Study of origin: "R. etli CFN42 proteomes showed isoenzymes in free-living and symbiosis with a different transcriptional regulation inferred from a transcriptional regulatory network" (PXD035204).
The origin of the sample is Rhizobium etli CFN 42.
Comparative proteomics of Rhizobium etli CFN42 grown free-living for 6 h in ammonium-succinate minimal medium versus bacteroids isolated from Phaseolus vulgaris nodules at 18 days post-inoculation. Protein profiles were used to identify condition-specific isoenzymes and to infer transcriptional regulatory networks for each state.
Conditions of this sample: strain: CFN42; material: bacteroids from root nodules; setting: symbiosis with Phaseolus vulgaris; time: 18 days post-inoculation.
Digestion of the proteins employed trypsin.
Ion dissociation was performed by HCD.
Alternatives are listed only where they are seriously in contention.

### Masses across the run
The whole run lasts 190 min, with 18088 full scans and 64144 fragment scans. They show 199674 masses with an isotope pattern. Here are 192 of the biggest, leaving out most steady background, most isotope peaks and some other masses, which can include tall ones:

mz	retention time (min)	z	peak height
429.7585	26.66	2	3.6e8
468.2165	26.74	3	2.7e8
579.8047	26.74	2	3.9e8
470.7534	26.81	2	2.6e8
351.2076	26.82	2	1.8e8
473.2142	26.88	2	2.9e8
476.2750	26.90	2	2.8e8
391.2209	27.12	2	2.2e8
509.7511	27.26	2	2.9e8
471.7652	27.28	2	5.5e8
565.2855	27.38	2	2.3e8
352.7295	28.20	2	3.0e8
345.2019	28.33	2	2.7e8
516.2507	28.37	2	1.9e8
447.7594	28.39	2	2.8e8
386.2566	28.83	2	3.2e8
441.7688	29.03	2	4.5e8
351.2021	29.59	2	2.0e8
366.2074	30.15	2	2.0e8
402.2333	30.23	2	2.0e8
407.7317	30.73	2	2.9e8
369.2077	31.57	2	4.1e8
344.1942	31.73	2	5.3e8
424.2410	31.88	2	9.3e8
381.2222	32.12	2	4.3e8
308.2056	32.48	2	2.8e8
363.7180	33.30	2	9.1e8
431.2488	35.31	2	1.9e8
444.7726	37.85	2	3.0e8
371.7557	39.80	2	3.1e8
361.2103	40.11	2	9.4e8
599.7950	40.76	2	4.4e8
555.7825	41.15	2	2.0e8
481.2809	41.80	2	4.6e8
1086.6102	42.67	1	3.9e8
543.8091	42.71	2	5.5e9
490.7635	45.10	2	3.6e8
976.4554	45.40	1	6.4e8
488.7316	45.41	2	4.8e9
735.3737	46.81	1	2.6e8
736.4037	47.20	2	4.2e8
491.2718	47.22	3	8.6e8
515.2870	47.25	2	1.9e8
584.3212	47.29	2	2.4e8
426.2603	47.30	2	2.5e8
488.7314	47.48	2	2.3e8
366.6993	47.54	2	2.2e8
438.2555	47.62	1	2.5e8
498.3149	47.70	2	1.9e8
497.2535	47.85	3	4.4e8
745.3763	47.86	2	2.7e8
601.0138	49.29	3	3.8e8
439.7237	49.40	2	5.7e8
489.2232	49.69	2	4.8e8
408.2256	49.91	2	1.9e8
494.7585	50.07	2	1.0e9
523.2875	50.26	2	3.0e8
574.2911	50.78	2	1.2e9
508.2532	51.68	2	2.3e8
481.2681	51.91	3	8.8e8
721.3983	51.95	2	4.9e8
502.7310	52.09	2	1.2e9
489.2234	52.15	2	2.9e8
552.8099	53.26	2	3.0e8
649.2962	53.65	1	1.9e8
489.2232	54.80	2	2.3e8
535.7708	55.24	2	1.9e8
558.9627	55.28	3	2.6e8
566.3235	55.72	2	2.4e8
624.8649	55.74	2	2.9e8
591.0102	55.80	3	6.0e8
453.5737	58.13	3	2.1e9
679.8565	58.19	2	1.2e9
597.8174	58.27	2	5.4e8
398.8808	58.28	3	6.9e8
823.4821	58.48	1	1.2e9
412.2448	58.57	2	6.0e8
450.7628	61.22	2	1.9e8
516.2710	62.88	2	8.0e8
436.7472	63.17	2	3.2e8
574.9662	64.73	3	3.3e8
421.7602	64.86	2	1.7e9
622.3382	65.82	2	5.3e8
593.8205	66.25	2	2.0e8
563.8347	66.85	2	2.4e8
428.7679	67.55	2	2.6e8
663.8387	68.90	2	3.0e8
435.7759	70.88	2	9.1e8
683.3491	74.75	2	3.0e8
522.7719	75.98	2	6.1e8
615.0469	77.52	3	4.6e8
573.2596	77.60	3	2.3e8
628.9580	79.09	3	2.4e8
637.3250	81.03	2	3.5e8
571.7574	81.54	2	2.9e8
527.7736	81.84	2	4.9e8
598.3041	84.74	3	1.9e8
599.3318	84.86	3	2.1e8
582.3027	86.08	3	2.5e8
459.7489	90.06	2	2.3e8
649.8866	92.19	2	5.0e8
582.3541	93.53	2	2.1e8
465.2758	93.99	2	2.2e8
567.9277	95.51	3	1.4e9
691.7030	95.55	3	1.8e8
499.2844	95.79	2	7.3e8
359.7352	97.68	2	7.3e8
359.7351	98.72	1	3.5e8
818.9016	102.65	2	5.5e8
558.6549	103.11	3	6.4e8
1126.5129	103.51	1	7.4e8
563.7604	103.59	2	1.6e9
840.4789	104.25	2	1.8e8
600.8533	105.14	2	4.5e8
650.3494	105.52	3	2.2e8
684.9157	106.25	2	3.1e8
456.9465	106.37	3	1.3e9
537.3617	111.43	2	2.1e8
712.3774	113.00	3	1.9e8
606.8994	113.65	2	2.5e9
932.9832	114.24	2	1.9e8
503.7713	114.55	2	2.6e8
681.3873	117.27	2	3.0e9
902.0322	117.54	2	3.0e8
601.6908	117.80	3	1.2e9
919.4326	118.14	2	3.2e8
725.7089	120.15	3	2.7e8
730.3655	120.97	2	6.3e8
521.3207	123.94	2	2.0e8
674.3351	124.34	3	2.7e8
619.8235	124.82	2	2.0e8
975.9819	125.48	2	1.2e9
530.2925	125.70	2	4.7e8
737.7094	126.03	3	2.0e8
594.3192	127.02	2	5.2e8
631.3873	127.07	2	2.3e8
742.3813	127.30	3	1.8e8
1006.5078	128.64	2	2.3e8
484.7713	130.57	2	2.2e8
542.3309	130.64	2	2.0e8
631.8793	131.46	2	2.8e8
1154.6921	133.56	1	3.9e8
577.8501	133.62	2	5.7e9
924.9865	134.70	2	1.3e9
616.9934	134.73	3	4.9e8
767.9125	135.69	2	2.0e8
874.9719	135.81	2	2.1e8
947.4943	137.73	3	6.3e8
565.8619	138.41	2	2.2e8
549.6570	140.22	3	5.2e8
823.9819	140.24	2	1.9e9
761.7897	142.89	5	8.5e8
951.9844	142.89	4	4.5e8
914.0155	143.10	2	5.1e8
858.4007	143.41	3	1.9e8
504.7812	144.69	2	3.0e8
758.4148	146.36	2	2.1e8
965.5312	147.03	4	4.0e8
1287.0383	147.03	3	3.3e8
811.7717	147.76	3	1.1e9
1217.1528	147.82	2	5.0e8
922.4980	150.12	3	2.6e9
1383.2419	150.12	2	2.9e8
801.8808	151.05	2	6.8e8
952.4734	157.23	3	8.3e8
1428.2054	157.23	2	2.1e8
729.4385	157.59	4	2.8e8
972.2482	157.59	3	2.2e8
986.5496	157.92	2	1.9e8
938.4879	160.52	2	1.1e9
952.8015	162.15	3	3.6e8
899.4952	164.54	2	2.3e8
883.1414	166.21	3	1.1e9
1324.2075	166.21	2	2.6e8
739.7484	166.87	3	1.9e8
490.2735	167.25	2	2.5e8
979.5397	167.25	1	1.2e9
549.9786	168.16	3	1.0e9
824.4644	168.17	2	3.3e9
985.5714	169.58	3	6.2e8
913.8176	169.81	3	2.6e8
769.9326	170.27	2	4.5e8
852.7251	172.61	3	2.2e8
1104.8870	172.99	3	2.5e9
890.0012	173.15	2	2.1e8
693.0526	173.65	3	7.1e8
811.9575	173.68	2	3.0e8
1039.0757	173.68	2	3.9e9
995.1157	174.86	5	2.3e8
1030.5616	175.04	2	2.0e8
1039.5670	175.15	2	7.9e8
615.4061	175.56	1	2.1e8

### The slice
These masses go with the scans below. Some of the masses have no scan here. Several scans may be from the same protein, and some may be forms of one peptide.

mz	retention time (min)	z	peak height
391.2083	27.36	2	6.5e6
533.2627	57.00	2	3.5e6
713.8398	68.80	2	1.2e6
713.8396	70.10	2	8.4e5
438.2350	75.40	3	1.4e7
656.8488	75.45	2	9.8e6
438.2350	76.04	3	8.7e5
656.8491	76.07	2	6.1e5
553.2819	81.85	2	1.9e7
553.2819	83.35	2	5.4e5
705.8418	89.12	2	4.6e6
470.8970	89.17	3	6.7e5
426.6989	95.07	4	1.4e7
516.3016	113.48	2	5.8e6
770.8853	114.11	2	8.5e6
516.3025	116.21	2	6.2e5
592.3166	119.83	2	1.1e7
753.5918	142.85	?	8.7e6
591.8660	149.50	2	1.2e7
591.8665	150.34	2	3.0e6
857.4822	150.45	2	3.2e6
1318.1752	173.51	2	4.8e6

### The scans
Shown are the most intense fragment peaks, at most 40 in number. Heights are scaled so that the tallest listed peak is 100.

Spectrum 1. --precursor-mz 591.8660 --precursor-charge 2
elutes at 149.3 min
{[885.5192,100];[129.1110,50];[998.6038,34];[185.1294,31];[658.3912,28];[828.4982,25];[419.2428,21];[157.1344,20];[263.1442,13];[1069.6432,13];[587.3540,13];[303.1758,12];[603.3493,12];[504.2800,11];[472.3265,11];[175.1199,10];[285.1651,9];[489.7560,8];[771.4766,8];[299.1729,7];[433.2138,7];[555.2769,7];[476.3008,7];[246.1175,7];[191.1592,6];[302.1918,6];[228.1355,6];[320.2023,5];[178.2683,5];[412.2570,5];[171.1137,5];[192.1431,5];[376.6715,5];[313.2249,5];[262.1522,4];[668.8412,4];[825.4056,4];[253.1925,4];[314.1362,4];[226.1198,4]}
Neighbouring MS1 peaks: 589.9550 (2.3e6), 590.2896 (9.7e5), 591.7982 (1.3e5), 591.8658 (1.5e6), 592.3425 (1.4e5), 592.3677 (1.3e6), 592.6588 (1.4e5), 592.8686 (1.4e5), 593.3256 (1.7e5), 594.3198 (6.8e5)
Top candidate: IAIGGLADAIIR
Probability: 0.99
From: Hypothetical conserved protein (RHE_PD00079, Q8KL08)
Labelled peaks:
y9: 885.5192
y10: 998.6038
b2: 185.1294
y6: 658.3912
y8: 828.4982
a2: 157.1344
y11: 1069.6432
y5: 587.3540
y4: 472.3265
y1: 175.1199
y7: 771.4766
internal AIGG: 299.1729
internal IGG: 228.1355
b5: 412.2570
internal IG: 171.1137

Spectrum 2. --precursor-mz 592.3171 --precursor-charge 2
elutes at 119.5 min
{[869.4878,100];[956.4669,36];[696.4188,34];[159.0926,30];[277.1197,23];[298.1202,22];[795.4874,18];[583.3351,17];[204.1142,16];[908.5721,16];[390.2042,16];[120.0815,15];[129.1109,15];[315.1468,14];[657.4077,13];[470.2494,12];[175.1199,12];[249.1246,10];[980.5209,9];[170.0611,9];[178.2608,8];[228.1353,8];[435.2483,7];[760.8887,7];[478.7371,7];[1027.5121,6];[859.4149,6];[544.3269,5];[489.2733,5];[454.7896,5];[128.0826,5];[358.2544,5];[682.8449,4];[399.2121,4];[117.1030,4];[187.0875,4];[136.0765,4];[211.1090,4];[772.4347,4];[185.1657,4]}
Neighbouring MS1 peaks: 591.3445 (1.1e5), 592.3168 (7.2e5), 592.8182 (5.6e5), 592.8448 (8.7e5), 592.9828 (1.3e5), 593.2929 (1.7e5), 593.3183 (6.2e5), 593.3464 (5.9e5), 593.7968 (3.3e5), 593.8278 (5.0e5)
Top candidate: WQPDIANALR
Probability: 0.99
From: Hypothetical conserved protein (RHE_PD00079, Q8KL08)
Labelled peaks:
y8: 869.4878
imm. W: 159.0926
b2-NH3: 298.1202
b2: 315.1468
y6: 657.4077
y1: 175.1199
y9-NH3: 980.5209
y8^2: 435.2483
y5: 544.3269
y7: 772.4347

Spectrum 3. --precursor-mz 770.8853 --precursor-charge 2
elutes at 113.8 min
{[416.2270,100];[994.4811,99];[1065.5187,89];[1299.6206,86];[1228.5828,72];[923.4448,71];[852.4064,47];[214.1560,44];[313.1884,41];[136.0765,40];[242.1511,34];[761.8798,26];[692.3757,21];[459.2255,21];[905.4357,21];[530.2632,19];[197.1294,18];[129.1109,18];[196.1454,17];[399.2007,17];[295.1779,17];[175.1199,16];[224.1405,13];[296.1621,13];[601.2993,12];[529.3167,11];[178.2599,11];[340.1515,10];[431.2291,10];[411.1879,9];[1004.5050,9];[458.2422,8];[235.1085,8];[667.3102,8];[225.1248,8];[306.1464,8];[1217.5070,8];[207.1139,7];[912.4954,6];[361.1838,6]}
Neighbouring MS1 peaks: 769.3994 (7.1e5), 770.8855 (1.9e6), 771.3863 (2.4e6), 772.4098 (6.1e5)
Top candidate: QLAYAAAC[Carbamidomethyl]YIPGSR
Probability: 0.99
From: Hypothetical conserved protein (RHE_PD00079, Q8KL08)
Labelled peaks:
y4: 416.2270
y9: 994.4811
y10: 1065.5187
y12: 1299.6206
y11: 1228.5828
y8: 923.4448
y7: 852.4064
a2: 214.1560
b3: 313.1884
imm. Y: 136.0765
b2: 242.1511
prec-H2O^2: 761.8798
y6: 692.3757
b4-NH3: 459.2255
y8-H2O: 905.4357
b5-NH3: 530.2632
y4-NH3: 399.2007
b3-H2O: 295.1779
y1: 175.1199
b2-H2O: 224.1405
b3-NH3: 296.1621
b6-NH3: 601.2993
y5: 529.3167
internal YIPG: 431.2291
b4-H2O: 458.2422
internal AY: 235.1085
b2-NH3: 225.1248
internal AYA: 306.1464
internal AY-CO: 207.1139

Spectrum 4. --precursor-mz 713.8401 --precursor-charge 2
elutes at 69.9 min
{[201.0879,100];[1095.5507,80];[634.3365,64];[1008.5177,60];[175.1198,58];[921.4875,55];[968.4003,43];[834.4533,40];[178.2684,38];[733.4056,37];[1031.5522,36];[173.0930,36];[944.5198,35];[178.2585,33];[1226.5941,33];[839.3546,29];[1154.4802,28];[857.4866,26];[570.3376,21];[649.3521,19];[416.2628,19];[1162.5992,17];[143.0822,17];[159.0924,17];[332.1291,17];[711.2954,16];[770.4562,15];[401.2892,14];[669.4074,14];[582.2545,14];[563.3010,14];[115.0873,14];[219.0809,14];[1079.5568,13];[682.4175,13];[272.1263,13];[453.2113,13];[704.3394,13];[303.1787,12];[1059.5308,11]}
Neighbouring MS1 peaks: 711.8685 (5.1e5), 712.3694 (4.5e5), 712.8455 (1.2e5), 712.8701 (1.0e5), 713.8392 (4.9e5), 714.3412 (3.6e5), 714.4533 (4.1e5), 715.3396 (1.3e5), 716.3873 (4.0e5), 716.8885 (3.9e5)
Top candidate: AEMSSSTVAM[Oxidation]LQR
Probability: 0.99
From: Hypothetical conserved protein (RHE_PD00079, Q8KL08)
Labelled peaks:
b2: 201.0879
y10: 1095.5507
y5: 634.3365
y9: 1008.5177
y1: 175.1198
y8: 921.4875
y7: 834.4533
y6: 733.4056
y10-CH4SO: 1031.5522
a2: 173.0930
y9-CH4SO: 944.5198
y11: 1226.5941
y8-CH4SO: 857.4866
y5-CH4SO: 570.3376
y3: 416.2628
y11-CH4SO: 1162.5992
b3: 332.1291
y7-CH4SO: 770.4562
y6-CH4SO: 669.4074
y4: 563.3010
internal MS: 219.0809
y2: 303.1787
Further peaks fit a co-eluting peptide: AAEWEQEEYDR (2+, m/z 713.30): b2 143.0822, b3 272.1263, y3 453.2113, y4 582.2545, y5 711.2954, y6 839.3546, y7 968.4003, y8 1154.4802

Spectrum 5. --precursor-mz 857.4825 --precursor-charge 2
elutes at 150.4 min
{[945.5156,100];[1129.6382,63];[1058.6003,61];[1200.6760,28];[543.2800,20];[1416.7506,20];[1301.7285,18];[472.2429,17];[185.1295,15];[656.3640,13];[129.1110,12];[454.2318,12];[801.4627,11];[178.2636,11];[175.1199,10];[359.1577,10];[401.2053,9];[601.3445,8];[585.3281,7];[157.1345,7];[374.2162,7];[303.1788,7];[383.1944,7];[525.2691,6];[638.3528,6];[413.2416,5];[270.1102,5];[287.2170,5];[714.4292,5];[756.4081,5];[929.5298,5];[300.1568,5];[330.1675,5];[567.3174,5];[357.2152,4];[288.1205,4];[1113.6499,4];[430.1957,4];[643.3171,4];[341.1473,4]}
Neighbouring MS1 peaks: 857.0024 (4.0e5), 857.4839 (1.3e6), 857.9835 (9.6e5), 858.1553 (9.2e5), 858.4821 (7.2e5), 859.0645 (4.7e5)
Top candidate: IAIDTAALSGSINLAGAR
Probability: 0.99
From: Membrane protein insertase YidC (yidC, Q2KD27)
Labelled peaks:
y10: 945.5156
y12: 1129.6382
y11: 1058.6003
y13: 1200.6760
y15: 1416.7506
y14: 1301.7285
b2: 185.1295
b7: 656.3640
y8: 801.4627
y1: 175.1199
internal DTAA: 359.1577
internal AIDT: 401.2053
y6: 601.3445
b6: 585.3281
a2: 157.1345
y4: 374.2162
y3: 303.1788
b7-H2O: 638.3528
b4: 413.2416
internal DTA-H2O: 270.1102
y7: 714.4292
internal AID: 300.1568
internal IDT: 330.1675
b6-H2O: 567.3174
internal TAAL: 357.2152
internal DTA: 288.1205

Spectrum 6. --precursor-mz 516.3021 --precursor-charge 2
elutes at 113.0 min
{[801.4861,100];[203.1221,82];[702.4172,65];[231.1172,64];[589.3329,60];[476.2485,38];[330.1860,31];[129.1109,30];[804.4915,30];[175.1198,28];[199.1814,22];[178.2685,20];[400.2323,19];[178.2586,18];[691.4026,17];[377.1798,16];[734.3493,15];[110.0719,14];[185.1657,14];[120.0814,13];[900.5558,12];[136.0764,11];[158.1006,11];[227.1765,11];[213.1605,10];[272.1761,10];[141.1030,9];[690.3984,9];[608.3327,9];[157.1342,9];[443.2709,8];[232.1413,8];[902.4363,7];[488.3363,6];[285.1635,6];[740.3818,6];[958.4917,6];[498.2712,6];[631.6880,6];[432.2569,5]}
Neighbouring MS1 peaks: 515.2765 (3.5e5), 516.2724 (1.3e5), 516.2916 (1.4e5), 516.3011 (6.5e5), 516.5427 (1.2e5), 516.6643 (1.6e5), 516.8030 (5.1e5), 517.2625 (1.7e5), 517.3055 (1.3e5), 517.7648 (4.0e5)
Top candidate: MVVLLVSDR
Probability: 0.99
From: Hypothetical conserved protein (RHE_PD00079, Q8KL08)
Labelled peaks:
y7: 801.4861
a2: 203.1221
y6: 702.4172
b2: 231.1172
y5: 589.3329
y4: 476.2485
b3: 330.1860
y1: 175.1198
internal LL-CO: 199.1814
y3: 377.1798
internal VL-CO: 185.1657
y8: 900.5558
internal LL: 227.1765
internal VL: 213.1605
b4: 443.2709

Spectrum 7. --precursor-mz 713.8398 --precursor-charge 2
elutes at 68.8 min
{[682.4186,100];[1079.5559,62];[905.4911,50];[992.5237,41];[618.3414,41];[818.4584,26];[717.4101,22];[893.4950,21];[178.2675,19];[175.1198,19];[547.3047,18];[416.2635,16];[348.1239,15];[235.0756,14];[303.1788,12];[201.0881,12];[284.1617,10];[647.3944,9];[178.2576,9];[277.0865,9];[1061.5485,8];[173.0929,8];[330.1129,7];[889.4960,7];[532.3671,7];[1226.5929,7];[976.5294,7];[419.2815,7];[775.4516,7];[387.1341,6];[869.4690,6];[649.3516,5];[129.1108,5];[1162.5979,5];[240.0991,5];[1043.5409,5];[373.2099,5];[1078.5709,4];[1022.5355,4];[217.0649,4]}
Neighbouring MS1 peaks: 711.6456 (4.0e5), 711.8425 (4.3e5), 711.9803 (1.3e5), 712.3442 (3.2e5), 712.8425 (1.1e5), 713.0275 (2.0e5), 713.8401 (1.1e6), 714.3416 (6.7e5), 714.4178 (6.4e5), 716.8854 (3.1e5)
The same precursor as scan 4. A modification may sit on another residue here, which would move the fragments between the two sites. Recurring here: scan 4's b2, y1, y2, y3 and y11.
Top candidate: AEM[Oxidation]SSSTVAMLQR
Probability: 0.99
From: Hypothetical conserved protein (RHE_PD00079, Q8KL08)
Labelled peaks:
y10: 1079.5559
y8: 905.4911
y9: 992.5237
y5: 618.3414
y7: 818.4584
y6: 717.4101
y1: 175.1198
y4: 547.3047
y3: 416.2635
b3: 348.1239
internal M[Oxidation]S: 235.0756
y2: 303.1788
b2: 201.0881
internal EM[Oxidation]: 277.0865
y10-H2O: 1061.5485
a2: 173.0929
b3-H2O: 330.1129
y11: 1226.5929
y11-CH4SO: 1162.5979
internal M[Oxidation]S-H2O: 217.0649

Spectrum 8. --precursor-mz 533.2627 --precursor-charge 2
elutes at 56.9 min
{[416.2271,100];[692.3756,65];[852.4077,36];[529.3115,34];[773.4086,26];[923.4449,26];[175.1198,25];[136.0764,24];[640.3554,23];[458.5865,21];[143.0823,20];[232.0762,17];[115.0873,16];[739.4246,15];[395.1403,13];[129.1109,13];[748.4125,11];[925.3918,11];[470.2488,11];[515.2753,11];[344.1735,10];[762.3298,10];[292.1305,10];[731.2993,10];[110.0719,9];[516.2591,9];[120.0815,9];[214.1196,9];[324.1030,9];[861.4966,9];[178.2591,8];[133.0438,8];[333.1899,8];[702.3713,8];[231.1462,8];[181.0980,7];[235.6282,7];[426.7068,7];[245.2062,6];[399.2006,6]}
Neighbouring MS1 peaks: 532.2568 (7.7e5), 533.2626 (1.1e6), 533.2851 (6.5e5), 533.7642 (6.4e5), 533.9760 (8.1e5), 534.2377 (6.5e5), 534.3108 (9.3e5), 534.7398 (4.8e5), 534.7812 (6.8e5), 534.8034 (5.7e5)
Relative to scan 3, the neutral mass is about 475.25 Da lighter. Recurring here: scan 3's y1, y4, y5, y6, y7 and y8.
Top candidate: AAAC[Carbamidomethyl]YIPGSR
Probability: 0.99
From: Hypothetical conserved protein (RHE_PD00079, Q8KL08)
Labelled peaks:
y4: 416.2271
y6: 692.3756
y7: 852.4077
y5: 529.3115
y8: 923.4449
y1: 175.1198
imm. Y: 136.0764
b2: 143.0823
internal AC[Carbamidomethyl]: 232.0762
a2: 115.0873
internal AC[Carbamidomethyl]Y: 395.1403
b3: 214.1196
internal C[Carbamidomethyl]Y: 324.1030
imm. C(cam): 133.0438
y7^2: 426.7068
y4-NH3: 399.2006

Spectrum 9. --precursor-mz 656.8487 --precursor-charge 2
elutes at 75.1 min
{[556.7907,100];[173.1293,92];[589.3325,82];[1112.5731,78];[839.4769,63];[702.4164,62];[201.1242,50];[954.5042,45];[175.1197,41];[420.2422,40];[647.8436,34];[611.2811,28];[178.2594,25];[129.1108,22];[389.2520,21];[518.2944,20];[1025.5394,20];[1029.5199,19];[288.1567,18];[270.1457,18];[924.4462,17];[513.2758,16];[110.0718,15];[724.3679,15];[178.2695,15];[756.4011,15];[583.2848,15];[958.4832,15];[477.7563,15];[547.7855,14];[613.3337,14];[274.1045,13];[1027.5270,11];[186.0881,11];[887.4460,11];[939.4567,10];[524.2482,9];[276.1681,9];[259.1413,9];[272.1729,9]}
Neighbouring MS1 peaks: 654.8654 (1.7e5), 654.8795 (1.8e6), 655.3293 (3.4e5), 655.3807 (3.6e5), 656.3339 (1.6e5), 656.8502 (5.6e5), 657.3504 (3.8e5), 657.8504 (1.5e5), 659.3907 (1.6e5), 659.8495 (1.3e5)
Top candidate: SLSADHLAEITR
Probability: 0.99
From: Hypothetical conserved protein (RHE_PD00079, Q8KL08)
Labelled peaks:
y10^2: 556.7907
a2: 173.1293
y5: 589.3325
y10: 1112.5731
y7: 839.4769
y6: 702.4164
b2: 201.1242
y8: 954.5042
y1: 175.1197
y7^2: 420.2422
prec-H2O^2: 647.8436
b6: 611.2811
y3: 389.2520
y4: 518.2944
y9: 1025.5394
b3: 288.1567
b3-H2O: 270.1457
b9: 924.4462
y9^2: 513.2758
imm. H: 110.0718
b7: 724.3679
a6: 583.2848
y8^2: 477.7563
y10-H2O^2: 547.7855
y11^2: 613.3337
internal SAD: 274.1045
y2: 276.1681
y2-NH3: 259.1413

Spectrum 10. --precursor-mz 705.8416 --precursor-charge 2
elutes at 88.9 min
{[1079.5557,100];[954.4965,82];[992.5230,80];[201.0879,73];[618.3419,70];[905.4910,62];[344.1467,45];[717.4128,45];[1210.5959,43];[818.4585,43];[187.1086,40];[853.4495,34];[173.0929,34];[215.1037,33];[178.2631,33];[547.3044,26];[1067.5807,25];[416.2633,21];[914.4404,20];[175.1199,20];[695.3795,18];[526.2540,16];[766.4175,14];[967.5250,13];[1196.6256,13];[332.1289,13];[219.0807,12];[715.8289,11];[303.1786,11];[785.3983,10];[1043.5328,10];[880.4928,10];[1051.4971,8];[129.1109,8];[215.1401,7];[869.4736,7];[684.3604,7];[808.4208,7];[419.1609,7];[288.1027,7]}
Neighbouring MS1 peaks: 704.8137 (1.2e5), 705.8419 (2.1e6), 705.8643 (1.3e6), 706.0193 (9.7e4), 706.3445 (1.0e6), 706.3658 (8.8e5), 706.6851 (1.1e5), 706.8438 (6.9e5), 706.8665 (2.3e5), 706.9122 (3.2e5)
Against scan 7, this peptide measures about 16.00 Da lighter. Recurring here: that scan's y3, y4, y5, y6, y7, y8, y9 and y10. Shifted by that mass: scan 7's b3 to 332.1289, y11 to 1210.5959.
Top candidate: AEMSSSTVAMLQR
Probability: 0.99
From: Hypothetical conserved protein (RHE_PD00079, Q8KL08)
Labelled peaks:
y10: 1079.5557
y9: 992.5230
b2: 201.0879
y5: 618.3419
y8: 905.4910
y6: 717.4128
y11: 1210.5959
y7: 818.4585
a2: 173.0929
y4: 547.3044
y3: 416.2633
y1: 175.1199
b3: 332.1289
internal MS: 219.0807
y2: 303.1786
b4: 419.1609

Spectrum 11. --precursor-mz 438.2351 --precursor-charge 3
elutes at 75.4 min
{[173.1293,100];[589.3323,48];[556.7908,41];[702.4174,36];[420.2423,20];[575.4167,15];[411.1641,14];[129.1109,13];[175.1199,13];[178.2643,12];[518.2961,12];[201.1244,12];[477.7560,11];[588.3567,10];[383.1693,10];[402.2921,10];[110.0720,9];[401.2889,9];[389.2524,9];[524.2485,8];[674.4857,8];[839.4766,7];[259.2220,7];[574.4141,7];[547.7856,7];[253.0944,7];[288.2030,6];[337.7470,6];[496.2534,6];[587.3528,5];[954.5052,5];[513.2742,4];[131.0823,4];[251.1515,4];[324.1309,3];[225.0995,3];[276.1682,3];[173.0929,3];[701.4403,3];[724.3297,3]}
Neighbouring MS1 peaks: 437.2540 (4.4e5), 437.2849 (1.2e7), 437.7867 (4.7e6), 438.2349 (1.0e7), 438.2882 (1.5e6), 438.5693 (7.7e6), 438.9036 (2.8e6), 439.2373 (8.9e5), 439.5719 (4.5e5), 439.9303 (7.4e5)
Same neutral mass as scan 9, in a different charge state and at about the same time. The peaks in common include scan 9's y5, y6, y7, y7^2, y8, y8^2, y9^2 and y10^2.
Top candidate: SLSADHLAEITR
Probability: 0.99
From: Hypothetical conserved protein (RHE_PD00079, Q8KL08)
Labelled peaks:
a2: 173.1293
y5: 589.3323
y10^2: 556.7908
y6: 702.4174
y7^2: 420.2423
internal SADH: 411.1641
y1: 175.1199
y4: 518.2961
b2: 201.1244
y8^2: 477.7560
imm. H: 110.0720
y3: 389.2524
y7: 839.4766
y10-H2O^2: 547.7856
internal DH: 253.0944
y8: 954.5052
y9^2: 513.2742
internal HL: 251.1515
internal ADH: 324.1309
internal DH-CO: 225.0995
y2: 276.1682

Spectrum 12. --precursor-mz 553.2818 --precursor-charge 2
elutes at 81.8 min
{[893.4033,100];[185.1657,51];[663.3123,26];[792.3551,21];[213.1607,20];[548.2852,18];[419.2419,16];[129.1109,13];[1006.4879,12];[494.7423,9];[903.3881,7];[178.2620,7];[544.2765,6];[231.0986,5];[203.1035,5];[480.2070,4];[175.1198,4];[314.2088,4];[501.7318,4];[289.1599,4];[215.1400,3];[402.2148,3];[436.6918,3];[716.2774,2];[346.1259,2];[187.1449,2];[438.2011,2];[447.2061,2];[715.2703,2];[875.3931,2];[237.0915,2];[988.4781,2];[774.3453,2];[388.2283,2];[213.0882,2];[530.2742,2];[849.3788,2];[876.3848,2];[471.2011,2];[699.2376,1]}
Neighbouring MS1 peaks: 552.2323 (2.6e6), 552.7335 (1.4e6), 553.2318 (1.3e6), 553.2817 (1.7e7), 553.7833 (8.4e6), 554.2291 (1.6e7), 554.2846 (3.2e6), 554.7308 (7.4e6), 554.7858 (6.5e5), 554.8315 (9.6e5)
Top candidate: VLTEDEPFR
Probability: 0.99
From: Hypothetical conserved protein (RHE_PD00079, Q8KL08)
Labelled peaks:
y7: 893.4033
a2: 185.1657
y5: 663.3123
y6: 792.3551
b2: 213.1607
y4: 548.2852
y3: 419.2419
y8: 1006.4879
y8-H2O^2: 494.7423
prec-H2O^2: 544.2765
internal TE: 231.0986
internal TE-CO: 203.1035
y1: 175.1198
b3: 314.2088
internal LT: 215.1400
y3-NH3: 402.2148
internal TED: 346.1259
internal LT-CO: 187.1449
y7-H2O^2: 438.2011
y7^2: 447.2061
y7-H2O: 875.3931
y8-H2O: 988.4781
y6-H2O: 774.3453
internal TE-H2O: 213.0882
y4-H2O: 530.2742
y7-NH3: 876.3848

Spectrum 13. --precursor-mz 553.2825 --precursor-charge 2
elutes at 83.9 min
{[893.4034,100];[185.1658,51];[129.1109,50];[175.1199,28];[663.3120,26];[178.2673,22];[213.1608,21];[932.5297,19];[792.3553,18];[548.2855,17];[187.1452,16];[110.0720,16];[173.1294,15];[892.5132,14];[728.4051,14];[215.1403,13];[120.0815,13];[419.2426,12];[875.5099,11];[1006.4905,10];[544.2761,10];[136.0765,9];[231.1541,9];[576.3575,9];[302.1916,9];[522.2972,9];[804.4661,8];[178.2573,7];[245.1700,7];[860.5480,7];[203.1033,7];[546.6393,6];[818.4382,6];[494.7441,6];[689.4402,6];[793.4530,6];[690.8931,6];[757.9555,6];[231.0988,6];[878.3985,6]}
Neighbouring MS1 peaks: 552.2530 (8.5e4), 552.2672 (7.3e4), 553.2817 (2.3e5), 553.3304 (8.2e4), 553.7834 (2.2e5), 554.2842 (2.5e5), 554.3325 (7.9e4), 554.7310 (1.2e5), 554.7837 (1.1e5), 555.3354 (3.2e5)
Same precursor as scan 12, but 2 min later. The peaks in common include that scan's b2, y1, y3, y4, y5, y6, y7 and y8.
Top candidate: VLTEDEPFR
Probability: 0.99
From: Hypothetical conserved protein (RHE_PD00079, Q8KL08)
Labelled peaks:
y7: 893.4034
a2: 185.1658
y1: 175.1199
y5: 663.3120
b2: 213.1608
y6: 792.3553
y4: 548.2855
internal LT-CO: 187.1452
internal LT: 215.1403
imm. F: 120.0815
y3: 419.2426
y8: 1006.4905
prec-H2O^2: 544.2761
internal TE-CO: 203.1033
y8-H2O^2: 494.7441
internal TE: 231.0988

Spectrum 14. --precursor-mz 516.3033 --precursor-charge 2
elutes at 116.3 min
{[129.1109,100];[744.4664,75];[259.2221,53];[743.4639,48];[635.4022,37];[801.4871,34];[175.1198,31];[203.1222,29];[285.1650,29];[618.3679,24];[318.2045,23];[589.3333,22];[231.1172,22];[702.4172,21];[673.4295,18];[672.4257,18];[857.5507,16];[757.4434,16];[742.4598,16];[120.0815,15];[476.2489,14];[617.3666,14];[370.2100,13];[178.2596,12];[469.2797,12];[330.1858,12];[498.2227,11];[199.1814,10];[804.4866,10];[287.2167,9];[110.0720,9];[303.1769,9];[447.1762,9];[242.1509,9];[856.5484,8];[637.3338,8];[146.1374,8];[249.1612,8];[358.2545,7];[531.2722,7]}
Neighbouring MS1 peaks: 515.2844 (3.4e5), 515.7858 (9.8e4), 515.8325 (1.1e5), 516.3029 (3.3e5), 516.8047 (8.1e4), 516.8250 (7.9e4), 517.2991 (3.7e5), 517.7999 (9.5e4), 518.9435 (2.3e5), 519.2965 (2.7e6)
The same precursor as scan 6, but 3 min later. The peaks in common include scan 6's b2, b3, y1, y4, y5, y6 and y7.
Top candidate: MVVLLVSDR
Probability: 0.99
From: Hypothetical conserved protein (RHE_PD00079, Q8KL08)
Labelled peaks:
y7: 801.4871
y1: 175.1198
a2: 203.1222
y5: 589.3333
b2: 231.1172
y6: 702.4172
b7: 742.4598
y4: 476.2489
b3: 330.1858

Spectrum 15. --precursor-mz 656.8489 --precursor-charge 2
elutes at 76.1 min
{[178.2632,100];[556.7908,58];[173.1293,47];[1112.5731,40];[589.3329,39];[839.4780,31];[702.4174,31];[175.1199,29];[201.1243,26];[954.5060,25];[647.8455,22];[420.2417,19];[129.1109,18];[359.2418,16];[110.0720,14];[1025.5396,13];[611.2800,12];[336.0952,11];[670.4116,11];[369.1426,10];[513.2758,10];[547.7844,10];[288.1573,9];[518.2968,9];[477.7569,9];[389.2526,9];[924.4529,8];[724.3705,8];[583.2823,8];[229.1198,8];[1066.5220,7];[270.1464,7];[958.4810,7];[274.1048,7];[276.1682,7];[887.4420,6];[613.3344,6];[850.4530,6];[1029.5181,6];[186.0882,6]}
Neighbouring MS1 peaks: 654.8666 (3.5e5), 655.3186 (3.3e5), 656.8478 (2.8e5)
Same neutral mass as scan 11, in a different charge state. The peaks in common include scan 11's y5, y6, y7, y7^2, y8, y8^2, y9^2 and y10^2.
Top candidate: SLSADHLAEITR
Probability: 0.99
From: Hypothetical conserved protein (RHE_PD00079, Q8KL08)
Labelled peaks:
y10^2: 556.7908
a2: 173.1293
y10: 1112.5731
y5: 589.3329
y7: 839.4780
y6: 702.4174
y1: 175.1199
b2: 201.1243
y8: 954.5060
prec-H2O^2: 647.8455
y7^2: 420.2417
imm. H: 110.0720
y9: 1025.5396
b6: 611.2800
y9^2: 513.2758
y10-H2O^2: 547.7844
b3: 288.1573
y4: 518.2968
y8^2: 477.7569
y3: 389.2526
b9: 924.4529
b7: 724.3705
a6: 583.2823
b3-H2O: 270.1464
internal SAD: 274.1048
y2: 276.1682
y11^2: 613.3344

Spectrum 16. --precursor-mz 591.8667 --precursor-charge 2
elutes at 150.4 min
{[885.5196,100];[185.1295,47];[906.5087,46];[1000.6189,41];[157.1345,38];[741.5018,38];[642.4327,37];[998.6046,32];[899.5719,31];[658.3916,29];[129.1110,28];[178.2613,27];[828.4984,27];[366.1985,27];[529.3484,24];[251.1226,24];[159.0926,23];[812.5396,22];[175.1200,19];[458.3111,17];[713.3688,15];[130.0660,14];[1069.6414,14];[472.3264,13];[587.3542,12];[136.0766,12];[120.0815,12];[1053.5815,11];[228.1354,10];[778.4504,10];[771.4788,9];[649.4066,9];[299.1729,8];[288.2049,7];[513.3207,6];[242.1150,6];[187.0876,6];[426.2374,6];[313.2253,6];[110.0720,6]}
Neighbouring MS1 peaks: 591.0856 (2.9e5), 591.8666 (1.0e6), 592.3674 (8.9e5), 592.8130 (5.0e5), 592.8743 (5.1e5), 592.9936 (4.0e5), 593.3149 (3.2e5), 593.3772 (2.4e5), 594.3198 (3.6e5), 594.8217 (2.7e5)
Same precursor as scan 1. The peaks in common include that scan's y4, y5, y6, y7, y8, y9, y10 and y11.
Top candidate: IAIGGLADAIIR
Probability: 0.99
From: Hypothetical conserved protein (RHE_PD00079, Q8KL08)
Labelled peaks:
y9: 885.5196
b2: 185.1295
a2: 157.1345
y10: 998.6046
y6: 658.3916
y8: 828.4984
y1: 175.1200
y11: 1069.6414
y4: 472.3264
y5: 587.3542
internal IGG: 228.1354
y7: 771.4788
internal AIGG: 299.1729
y2: 288.2049

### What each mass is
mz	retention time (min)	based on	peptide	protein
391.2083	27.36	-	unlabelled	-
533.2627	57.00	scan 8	AAAC[Carbamidomethyl]YIPGSR	Hypothetical conserved protein (Q8KL08)
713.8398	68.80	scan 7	AEM[Oxidation]SSSTVAMLQR	Hypothetical conserved protein (Q8KL08)
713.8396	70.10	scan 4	AEMSSSTVAM[Oxidation]LQR	Hypothetical conserved protein (Q8KL08)
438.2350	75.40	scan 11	SLSADHLAEITR	Hypothetical conserved protein (Q8KL08)
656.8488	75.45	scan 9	SLSADHLAEITR	Hypothetical conserved protein (Q8KL08)
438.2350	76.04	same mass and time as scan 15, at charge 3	SLSADHLAEITR	Hypothetical conserved protein (Q8KL08)
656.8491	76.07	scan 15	SLSADHLAEITR	Hypothetical conserved protein (Q8KL08)
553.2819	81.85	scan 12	VLTEDEPFR	Hypothetical conserved protein (Q8KL08)
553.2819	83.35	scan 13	VLTEDEPFR	Hypothetical conserved protein (Q8KL08)
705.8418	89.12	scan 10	AEMSSSTVAMLQR	Hypothetical conserved protein (Q8KL08)
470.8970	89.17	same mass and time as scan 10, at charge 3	AEMSSSTVAMLQR	Hypothetical conserved protein (Q8KL08)
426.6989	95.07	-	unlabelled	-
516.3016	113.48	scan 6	MVVLLVSDR	Hypothetical conserved protein (Q8KL08)
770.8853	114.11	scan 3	QLAYAAAC[Carbamidomethyl]YIPGSR	Hypothetical conserved protein (Q8KL08)
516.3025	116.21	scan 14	MVVLLVSDR	Hypothetical conserved protein (Q8KL08)
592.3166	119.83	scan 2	WQPDIANALR	Hypothetical conserved protein (Q8KL08)
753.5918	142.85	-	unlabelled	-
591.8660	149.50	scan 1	IAIGGLADAIIR	Hypothetical conserved protein (Q8KL08)
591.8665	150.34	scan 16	IAIGGLADAIIR	Hypothetical conserved protein (Q8KL08)
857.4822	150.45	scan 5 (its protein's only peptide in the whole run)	IAIDTAALSGSINLAGAR	yidC (rests on one peptide)
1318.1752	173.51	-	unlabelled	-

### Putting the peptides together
- Scans 1, 2, 3, 4, 6, 7, 8, 9, 10, 11, 12, 13, 14, 15 and 16: 8 peptides of Hypothetical conserved protein (RHE_PD00079, Q8KL08). These scans cover residues 656-665, 667-687, 701-721 and 749-775 of its 796 residues.